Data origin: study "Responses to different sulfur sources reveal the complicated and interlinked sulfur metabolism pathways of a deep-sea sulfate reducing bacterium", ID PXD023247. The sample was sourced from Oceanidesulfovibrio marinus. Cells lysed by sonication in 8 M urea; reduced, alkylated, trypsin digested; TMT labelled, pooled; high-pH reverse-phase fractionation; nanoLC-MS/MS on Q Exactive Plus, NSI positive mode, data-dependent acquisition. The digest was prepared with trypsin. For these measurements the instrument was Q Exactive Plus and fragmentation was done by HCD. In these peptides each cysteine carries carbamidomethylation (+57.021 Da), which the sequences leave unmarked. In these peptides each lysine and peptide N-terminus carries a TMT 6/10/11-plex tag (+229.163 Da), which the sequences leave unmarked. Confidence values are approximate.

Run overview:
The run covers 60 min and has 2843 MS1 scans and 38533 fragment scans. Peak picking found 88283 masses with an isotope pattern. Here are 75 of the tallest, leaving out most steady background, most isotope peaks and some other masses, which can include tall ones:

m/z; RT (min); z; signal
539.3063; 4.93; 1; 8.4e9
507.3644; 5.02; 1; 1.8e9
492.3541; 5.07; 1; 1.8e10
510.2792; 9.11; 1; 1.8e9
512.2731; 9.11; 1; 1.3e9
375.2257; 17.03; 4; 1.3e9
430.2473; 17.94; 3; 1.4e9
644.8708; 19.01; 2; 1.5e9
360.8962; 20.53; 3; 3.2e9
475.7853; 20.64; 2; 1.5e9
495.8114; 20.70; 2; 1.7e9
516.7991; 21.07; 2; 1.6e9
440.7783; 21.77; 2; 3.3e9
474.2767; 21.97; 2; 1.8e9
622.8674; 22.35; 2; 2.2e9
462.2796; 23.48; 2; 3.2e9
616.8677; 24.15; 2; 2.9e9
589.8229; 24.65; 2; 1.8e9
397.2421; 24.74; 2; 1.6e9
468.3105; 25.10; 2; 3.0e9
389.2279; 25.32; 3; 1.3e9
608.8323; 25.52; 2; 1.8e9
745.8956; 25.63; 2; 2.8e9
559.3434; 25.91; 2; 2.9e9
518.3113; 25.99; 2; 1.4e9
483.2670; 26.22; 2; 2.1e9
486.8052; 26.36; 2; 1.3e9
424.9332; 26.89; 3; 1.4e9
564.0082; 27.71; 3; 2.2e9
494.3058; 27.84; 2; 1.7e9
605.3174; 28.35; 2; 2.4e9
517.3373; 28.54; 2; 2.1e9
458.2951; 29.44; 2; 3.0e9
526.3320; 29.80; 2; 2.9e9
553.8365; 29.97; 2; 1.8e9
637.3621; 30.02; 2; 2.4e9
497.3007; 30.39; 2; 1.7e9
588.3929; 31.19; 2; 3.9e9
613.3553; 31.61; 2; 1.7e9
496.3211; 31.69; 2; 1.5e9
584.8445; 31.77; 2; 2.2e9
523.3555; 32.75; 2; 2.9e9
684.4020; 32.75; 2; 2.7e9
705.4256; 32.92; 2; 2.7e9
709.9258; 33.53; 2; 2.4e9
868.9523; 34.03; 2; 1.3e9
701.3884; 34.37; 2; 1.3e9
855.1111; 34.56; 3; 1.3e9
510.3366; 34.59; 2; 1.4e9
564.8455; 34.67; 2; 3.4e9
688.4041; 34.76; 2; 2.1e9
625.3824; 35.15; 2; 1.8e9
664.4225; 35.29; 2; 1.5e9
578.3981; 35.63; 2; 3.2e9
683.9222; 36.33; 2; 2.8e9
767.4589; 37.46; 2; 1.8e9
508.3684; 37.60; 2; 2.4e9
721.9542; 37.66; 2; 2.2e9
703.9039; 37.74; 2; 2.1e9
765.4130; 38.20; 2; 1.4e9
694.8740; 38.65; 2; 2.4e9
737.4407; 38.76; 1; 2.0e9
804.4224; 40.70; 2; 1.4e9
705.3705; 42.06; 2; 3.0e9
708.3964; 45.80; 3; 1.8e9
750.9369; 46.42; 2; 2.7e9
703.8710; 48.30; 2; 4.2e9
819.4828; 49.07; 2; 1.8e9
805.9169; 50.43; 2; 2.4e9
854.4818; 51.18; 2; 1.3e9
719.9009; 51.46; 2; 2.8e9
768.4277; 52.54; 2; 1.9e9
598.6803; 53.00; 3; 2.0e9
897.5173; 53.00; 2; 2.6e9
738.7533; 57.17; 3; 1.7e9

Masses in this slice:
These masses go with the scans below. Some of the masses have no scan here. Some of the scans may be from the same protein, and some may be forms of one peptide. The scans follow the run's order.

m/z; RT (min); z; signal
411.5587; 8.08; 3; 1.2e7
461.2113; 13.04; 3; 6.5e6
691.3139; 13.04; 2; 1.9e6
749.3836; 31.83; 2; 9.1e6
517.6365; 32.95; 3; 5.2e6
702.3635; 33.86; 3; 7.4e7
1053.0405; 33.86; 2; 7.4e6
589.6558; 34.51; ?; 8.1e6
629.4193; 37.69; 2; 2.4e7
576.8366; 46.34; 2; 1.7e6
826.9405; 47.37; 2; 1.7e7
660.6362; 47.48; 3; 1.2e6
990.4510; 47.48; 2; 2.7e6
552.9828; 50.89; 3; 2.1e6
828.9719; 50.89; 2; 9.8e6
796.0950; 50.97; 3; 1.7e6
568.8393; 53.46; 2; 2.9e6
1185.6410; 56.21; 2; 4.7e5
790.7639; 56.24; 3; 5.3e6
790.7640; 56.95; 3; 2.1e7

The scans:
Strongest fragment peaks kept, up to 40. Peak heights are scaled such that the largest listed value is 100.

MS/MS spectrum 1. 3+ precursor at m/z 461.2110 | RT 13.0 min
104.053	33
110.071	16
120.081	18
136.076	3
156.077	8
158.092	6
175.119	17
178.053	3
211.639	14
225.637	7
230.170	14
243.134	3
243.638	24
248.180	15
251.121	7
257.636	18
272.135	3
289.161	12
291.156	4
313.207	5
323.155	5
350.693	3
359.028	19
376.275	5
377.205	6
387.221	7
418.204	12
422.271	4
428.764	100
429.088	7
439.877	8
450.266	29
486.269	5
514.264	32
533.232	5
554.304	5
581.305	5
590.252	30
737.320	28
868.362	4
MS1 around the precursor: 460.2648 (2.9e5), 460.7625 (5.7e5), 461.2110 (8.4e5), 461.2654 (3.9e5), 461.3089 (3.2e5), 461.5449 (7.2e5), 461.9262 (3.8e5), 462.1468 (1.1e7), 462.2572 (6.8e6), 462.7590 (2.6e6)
Sequences that fit:
1) M[+15.9949]HMFGDENR (confident)
Ion assignments:
y1	175.119
y2	289.161
y3	418.204
y4	533.232
y5	590.252
y6	737.320
y7	868.362
b1	377.205
b2	514.264
b2^2+	257.636
b3^2+	323.155
y1-17	158.092
y2-17	272.135
b2-64	450.266
b3-64	581.305
a2	486.269
precursor-64^3+	439.877
Imm-M	104.053
Imm-H	110.071
Imm-F	120.081
tag ion	230.170

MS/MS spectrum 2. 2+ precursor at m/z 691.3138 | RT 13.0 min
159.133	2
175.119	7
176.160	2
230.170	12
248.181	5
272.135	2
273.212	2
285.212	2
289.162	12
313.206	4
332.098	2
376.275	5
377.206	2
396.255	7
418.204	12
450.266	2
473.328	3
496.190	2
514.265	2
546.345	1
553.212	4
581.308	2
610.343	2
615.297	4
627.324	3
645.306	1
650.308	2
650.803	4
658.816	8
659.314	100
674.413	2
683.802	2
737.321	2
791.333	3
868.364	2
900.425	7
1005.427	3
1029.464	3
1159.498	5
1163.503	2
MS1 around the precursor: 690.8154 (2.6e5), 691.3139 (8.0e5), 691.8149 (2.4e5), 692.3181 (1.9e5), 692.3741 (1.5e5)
The same neutral mass as scan 1, at another charge and at about the same time. Shared peaks include scan 1's b1, b2, y1, y2, y3, y6 and y7.
Sequences that fit:
1) M[+15.9949]HMFGDENR (confident)
Ion assignments:
y1	175.119
y2	289.162
y3	418.204
y6	737.321
y7	868.364
y8	1005.427
b1	377.206
b2	514.265
b3	645.306
y2-17	272.135
b2-64	450.266
b3-64	581.308
b6-64	900.425
b7-64	1029.464
precursor-64^2+	659.314
tag ion	230.170

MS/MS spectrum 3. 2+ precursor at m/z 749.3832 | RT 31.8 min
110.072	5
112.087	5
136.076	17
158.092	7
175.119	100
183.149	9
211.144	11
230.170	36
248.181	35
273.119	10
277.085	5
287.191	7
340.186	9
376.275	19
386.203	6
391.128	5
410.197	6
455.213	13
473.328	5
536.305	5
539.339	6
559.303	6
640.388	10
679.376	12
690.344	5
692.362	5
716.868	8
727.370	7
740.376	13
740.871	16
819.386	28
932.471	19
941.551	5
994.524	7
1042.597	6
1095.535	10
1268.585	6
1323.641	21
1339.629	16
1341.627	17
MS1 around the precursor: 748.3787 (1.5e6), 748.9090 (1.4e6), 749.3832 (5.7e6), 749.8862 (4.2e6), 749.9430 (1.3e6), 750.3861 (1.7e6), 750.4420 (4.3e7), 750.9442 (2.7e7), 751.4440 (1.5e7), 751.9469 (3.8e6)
Sequences that fit:
1) GTGNMEIYLDR (confident)
Ion assignments:
y1	175.119
y5	679.376
b1	287.191
b4	559.303
b5	690.344
b6	819.386
b7	932.471
b8	1095.535
b10	1323.641
y1-17	158.092
y2-17	273.119
y3-17	386.203
precursor-18^2+	740.376
precursor-17^2+	740.871
Imm-R-17	112.087
Imm-Y	136.076
tag ion	230.170

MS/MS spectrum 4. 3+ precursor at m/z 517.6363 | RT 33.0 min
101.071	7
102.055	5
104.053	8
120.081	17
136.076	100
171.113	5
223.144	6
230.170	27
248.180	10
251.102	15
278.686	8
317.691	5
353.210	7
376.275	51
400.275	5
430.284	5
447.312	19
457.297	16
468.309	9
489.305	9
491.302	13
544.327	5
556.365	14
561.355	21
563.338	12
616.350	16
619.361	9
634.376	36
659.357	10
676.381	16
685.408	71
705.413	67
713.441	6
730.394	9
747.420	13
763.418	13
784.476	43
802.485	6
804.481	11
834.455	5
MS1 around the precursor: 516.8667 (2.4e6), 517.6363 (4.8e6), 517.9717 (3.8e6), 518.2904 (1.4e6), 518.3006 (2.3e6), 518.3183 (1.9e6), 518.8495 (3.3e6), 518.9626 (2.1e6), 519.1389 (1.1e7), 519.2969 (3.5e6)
Sequences that fit:
1) GLYAAVADNAK (confident)
Ion assignments:
y1	376.275
y2	447.312
y3	561.355
y4	676.381
y5	747.420
b2	400.275
b3	563.338
b4	634.376
b5	705.413
b6	804.481
y2-17	430.284
y3-17	544.327
y4-17	659.357
y5-17	730.394
AV internal	171.113
Imm-Y	136.076
tag ion	230.170

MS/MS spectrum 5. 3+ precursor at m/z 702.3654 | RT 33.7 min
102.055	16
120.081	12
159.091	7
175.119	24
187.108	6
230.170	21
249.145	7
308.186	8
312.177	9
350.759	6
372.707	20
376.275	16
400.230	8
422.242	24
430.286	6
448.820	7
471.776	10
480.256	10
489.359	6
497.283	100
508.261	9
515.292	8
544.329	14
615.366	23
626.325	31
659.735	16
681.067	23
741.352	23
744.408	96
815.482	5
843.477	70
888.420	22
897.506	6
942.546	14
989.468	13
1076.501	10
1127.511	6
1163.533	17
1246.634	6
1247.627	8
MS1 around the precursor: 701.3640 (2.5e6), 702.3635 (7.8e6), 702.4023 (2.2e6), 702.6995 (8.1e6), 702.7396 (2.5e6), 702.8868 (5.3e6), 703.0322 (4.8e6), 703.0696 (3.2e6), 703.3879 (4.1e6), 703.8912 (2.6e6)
Sequences that fit:
1) TVNAEVVSSTFDEPPQR (confident)
Ion assignments:
y1	175.119
y3	400.230
y4	497.283
y4^2+	249.145
y5	626.325
y6	741.352
y7	888.420
y8	989.468
y9	1076.501
y10	1163.533
b2	430.286
b3	544.329
b4	615.366
b5	744.408
b6	843.477
b7	942.546
y4-17	480.256
a6	815.482
VS internal	187.108
Imm-E	102.055
Imm-F	120.081
tag ion	230.170

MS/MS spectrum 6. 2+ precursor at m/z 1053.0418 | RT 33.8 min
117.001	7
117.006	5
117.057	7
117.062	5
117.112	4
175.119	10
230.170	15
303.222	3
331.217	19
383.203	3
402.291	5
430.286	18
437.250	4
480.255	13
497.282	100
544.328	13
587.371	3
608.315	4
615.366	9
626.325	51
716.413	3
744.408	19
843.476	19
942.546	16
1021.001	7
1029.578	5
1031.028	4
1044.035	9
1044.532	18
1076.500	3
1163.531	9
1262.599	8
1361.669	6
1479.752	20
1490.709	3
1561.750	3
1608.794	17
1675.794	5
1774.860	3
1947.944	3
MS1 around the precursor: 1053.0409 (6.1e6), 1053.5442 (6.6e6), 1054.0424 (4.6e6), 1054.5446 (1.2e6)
Same neutral mass as scan 5, at another charge and at about the same time. Shared peaks include scan 5's b5, b6, b7, y1, y4, y5, y9 and y10.
Sequences that fit:
1) TVNAEVVSSTFDEPPQR (confident)
Ion assignments:
y1	175.119
y4	497.282
y5	626.325
y9	1076.500
y10	1163.531
y11	1262.599
y12	1361.669
y13	1490.709
y14	1561.750
y15	1675.794
y16	1774.860
b1	331.217
b2	430.286
b3	544.328
b4	615.366
b5	744.408
b6	843.476
b7	942.546
b8	1029.578
b12	1479.752
b13	1608.794
y3-17	383.203
y4-17	480.255
y5-18	608.315
a1	303.222
a2	402.291
a4	587.371
a5	716.413
precursor-18^2+	1044.035
precursor-17^2+	1044.532
tag ion	230.170

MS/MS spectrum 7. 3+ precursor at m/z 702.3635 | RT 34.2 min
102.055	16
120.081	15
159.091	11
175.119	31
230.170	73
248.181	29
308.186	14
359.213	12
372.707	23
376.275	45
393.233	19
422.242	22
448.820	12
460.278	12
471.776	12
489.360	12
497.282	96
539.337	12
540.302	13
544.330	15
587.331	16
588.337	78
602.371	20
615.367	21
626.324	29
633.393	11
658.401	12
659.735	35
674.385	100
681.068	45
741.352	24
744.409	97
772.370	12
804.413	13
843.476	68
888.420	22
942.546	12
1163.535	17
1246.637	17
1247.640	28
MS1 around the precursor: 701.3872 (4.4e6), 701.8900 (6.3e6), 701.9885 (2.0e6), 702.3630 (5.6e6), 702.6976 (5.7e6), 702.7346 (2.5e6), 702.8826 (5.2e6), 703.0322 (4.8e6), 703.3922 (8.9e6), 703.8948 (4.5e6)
Same neutral mass as scan 6, in a different charge state and at about the same time. Recurring here: scan 6's b4, b5, b6, b7, y1, y4, y5 and y10.
Sequences that fit:
1) TVNAEVVSSTFDEPPQR (confident)
Ion assignments:
y1	175.119
y4	497.282
y5	626.324
y6	741.352
y7	888.420
y10	1163.535
b3	544.330
b4	615.367
b5	744.409
b6	843.476
b7	942.546
y14-18^2+	772.370
Imm-E	102.055
Imm-F	120.081
tag ion	230.170

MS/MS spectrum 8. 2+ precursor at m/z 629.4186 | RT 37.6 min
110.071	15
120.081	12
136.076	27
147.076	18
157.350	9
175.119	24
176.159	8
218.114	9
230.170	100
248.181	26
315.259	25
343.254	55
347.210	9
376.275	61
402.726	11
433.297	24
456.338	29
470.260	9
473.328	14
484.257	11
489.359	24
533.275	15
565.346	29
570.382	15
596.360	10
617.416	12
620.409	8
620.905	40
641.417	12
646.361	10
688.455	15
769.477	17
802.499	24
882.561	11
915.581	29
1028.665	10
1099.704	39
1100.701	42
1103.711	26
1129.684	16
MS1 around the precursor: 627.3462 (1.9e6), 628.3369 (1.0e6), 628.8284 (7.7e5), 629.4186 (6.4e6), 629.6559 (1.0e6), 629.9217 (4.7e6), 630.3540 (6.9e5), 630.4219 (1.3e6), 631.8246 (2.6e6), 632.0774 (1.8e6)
Sequences that fit:
1) LLNAQLK (confident)
Ion assignments:
y1	376.275
y2	489.359
y3	617.416
y4	688.455
y5	802.499
y6	915.581
b1	343.254
b2	456.338
b3	570.382
b4	641.417
b5	769.477
b6	882.561
a1	315.259
precursor-18^2+	620.409
precursor-17^2+	620.905
tag ion	230.170

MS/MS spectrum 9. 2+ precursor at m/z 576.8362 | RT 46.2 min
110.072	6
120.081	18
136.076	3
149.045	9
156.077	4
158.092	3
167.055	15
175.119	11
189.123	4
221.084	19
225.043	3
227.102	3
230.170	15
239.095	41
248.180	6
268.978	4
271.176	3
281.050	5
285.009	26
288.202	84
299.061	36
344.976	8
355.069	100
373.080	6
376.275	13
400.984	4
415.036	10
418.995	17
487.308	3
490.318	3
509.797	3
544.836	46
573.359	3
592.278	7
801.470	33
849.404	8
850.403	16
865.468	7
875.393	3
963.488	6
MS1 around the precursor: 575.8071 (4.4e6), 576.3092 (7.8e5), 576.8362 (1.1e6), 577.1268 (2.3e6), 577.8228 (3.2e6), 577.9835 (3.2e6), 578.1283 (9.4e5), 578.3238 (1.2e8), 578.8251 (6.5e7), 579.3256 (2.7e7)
Sequences that fit:
1) M[+15.9949]LFLDLR (doubtful)
Ion assignments:
y1	175.119
y2	288.202
b5	865.468
y1-17	158.092
y2-17	271.176
b3-64	573.359
b5-64	801.470
precursor-64^2+	544.836
Imm-F	120.081
tag ion	230.170

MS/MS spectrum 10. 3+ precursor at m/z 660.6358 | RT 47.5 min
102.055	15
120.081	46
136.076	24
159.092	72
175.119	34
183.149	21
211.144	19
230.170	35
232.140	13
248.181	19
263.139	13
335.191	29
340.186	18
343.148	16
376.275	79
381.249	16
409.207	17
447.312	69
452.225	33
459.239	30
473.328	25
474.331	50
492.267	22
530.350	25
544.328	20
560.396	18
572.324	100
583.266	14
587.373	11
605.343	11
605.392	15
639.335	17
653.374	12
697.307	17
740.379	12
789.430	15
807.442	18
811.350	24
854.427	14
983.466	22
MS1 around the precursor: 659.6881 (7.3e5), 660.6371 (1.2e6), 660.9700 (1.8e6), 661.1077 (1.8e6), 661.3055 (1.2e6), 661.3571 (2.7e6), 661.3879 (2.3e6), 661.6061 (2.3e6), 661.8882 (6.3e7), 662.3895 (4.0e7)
Sequences that fit:
1) FDFTNEWNNMGYGR (confident)
Ion assignments:
y1	175.119
y2	232.140
y4	452.225
y5	583.266
y6	697.307
y7	811.350
b2	492.267
b3	639.335
b4	740.379
b5	854.427
b6	983.466
Imm-E	102.055
Imm-F	120.081
Imm-Y	136.076
Imm-W	159.092
tag ion	230.170

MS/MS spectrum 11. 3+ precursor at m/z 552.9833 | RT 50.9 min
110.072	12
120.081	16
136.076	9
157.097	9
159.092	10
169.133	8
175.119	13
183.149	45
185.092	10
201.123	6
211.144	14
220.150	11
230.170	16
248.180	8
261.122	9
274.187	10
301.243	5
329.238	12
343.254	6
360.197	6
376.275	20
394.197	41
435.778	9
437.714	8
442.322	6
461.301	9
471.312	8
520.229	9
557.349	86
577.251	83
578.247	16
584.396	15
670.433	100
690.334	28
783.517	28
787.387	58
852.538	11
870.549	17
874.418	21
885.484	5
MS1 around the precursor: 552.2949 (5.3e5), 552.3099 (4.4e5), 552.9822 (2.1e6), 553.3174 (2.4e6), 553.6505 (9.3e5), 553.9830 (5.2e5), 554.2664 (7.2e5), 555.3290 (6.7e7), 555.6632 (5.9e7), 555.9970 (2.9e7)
Sequences that fit:
1) VIDLLSPIGCGQR (confident)
Ion assignments:
y1	175.119
y3	360.197
y4	520.229
y5	577.251
y6	690.334
y7	787.387
y7^2+	394.197
y8	874.418
y8^2+	437.714
b1	329.238
b2	442.322
b3	557.349
b4	670.433
b5	783.517
b6	870.549
b6-18	852.538
a1	301.243
SP-28 internal	157.097
PI-28 internal	183.149
SP internal	185.092
LS internal	201.123
PI internal	211.144
tag ion	230.170

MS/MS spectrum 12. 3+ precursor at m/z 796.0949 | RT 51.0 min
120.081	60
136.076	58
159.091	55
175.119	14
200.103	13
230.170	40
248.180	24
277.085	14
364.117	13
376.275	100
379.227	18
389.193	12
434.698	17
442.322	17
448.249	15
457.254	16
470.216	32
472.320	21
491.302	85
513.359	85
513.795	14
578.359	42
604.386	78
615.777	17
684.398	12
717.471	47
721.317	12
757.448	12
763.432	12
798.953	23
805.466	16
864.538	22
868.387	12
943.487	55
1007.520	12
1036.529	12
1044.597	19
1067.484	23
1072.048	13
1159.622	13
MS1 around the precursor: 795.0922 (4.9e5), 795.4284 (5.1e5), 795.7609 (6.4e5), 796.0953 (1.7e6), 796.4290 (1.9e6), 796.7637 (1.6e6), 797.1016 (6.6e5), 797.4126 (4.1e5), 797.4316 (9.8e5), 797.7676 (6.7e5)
Sequences that fit:
1) VLAPM[+15.9949]SSIDSM[+15.9949]EFLLDK (confident)
Ion assignments:
y1	376.275
y2	491.302
y3	604.386
y4	717.471
y5	864.538
b2	442.322
b3	513.359
b5	757.448
b8	1044.597
b9	1159.622
M[+15.9949]E internal	277.085
SM[+15.9949]E internal	364.117
Imm-F	120.081
tag ion	230.170

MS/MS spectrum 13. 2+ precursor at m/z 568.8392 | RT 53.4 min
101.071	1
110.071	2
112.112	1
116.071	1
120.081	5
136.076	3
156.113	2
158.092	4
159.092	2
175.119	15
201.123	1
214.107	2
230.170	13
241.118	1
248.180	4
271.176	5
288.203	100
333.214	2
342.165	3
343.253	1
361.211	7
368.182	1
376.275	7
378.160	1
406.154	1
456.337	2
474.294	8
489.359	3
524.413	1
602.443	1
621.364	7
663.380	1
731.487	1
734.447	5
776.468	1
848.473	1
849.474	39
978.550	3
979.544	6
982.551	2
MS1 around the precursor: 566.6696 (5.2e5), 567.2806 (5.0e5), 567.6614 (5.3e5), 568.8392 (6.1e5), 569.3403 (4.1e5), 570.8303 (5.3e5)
Sequences that fit:
1) MLFLDLR (fairly confident)
Ion assignments:
y1	175.119
y2	288.203
y5	663.380
y6	776.468
b1	361.211
b2	474.294
b3	621.364
b4	734.447
b5	849.474
y1-17	158.092
y2-17	271.176
a1	333.214
Imm-F	120.081
tag ion	230.170

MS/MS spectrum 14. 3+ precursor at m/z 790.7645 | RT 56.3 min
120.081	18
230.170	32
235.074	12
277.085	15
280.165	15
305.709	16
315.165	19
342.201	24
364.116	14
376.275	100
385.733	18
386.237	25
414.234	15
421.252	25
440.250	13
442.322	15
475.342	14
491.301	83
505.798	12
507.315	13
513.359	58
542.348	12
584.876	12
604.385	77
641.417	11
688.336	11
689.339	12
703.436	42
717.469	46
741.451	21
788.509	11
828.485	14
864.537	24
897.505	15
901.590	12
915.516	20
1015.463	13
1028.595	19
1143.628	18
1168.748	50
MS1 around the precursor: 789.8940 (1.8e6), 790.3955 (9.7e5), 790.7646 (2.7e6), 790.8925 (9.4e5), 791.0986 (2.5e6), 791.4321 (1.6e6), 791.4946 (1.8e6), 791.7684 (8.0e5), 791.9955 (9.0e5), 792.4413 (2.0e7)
Compared with scan 12, this peptide measures about 15.99 Da lighter. Shared peaks include scan 12's b2, b3, y1, y2, y3, y4 and y5. Shifted by that mass: that scan's b5 to 741.451, b8 to 1028.595, b9 to 1143.628.
Sequences that fit:
1) VLAPMSSIDSM[+15.9949]EFLLDK (confident)
Ion assignments:
y1	376.275
y2	491.301
y3	604.385
y4	717.469
y5	864.537
b2	442.322
b3	513.359
b5	741.451
b6	828.485
b7	915.516
b8	1028.595
b9	1143.628
b7-18	897.505
SM[+15.9949] internal	235.074
M[+15.9949]E internal	277.085
LLD internal	342.201
SM[+15.9949]E internal	364.116
Imm-F	120.081
tag ion	230.170

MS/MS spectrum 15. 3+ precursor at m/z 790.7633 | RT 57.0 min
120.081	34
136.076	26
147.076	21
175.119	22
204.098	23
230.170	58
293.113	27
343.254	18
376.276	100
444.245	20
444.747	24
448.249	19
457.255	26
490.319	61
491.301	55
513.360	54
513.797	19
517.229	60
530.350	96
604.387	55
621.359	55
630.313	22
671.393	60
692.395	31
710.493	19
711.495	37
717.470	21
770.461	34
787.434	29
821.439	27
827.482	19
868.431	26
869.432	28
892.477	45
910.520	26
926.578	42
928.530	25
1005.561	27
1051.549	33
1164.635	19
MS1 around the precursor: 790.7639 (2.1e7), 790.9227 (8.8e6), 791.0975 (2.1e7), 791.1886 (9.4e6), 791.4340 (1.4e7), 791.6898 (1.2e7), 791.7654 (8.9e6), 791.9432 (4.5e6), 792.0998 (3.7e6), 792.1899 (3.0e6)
Same precursor as scan 14. A modification may sit on another residue here, which would move the fragments between the two sites. Recurring here: scan 14's b3, y1, y2, y3 and y4.
Sequences that fit:
1) VLAPM[+15.9949]SSIDSMEFLLDK (leaning)
2) VLAPMSSIDSM[+15.9949]EFLLDK (doubtful)
Ion assignments (first sequence):
y1	376.276
y2	491.301
y3	604.387
y4	717.470
b3	513.360
Imm-F	120.081
tag ion	230.170

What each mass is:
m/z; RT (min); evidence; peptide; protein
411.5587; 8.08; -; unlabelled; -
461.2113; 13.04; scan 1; M[+15.9949]HMFGDENR; Aldo/keto reductase (A0ABX6NDQ0)
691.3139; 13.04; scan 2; M[+15.9949]HMFGDENR; Aldo/keto reductase (A0ABX6NDQ0)
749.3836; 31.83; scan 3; GTGNMEIYLDR; rho
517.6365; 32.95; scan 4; GLYAAVADNAK; Polysaccharide deacetylase (A0A6P1ZP36)
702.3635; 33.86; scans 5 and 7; TVNAEVVSSTFDEPPQR; rho
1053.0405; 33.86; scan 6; TVNAEVVSSTFDEPPQR; rho
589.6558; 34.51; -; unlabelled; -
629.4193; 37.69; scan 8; LLNAQLK; Aldo/keto reductase (A0ABX6NDQ0)
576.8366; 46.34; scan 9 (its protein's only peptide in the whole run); M[+15.9949]LFLDLR (only a guess); Uncharacterized protein (A0A6P1ZKZ8), if the peptide is right (rests on one peptide)
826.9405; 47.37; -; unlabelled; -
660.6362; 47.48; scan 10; FDFTNEWNNMGYGR; Polysaccharide deacetylase (A0A6P1ZP36)
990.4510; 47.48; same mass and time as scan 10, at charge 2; FDFTNEWNNMGYGR; Polysaccharide deacetylase (A0A6P1ZP36)
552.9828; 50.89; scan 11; VIDLLSPIGCGQR; rho
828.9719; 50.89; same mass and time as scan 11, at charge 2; VIDLLSPIGCGQR; rho
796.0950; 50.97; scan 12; VLAPM[+15.9949]SSIDSM[+15.9949]EFLLDK; rho
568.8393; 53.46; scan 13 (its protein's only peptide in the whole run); MLFLDLR; Uncharacterized protein (A0A6P1ZKZ8) (rests on one peptide)
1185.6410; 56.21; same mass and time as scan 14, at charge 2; VLAPMSSIDSM[+15.9949]EFLLDK; rho
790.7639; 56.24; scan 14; VLAPMSSIDSM[+15.9949]EFLLDK; rho
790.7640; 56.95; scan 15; VLAPM[+15.9949]SSIDSMEFLLDK (site uncertain); rho

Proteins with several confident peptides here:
- Scans 1, 2 and 8: 2 peptides of Aldo/keto reductase (E8L03_07245, A0ABX6NDQ0). These scans cover residues 97-103 and 321-329 of its 400 residues.
- Scans 3, 5, 6, 7, 11, 12, 14 and 15: 4 peptides of Transcription termination factor Rho (rho, A0A6P1ZIF2). These scans cover residues 175-187, 236-252, 351-361 and 400-416 of its 432 residues.
- Scans 4 and 10: 2 peptides of Polysaccharide deacetylase (DQK91_05390, A0A6P1ZP36). These scans cover residues 132-145 and 178-188 of its 516 residues.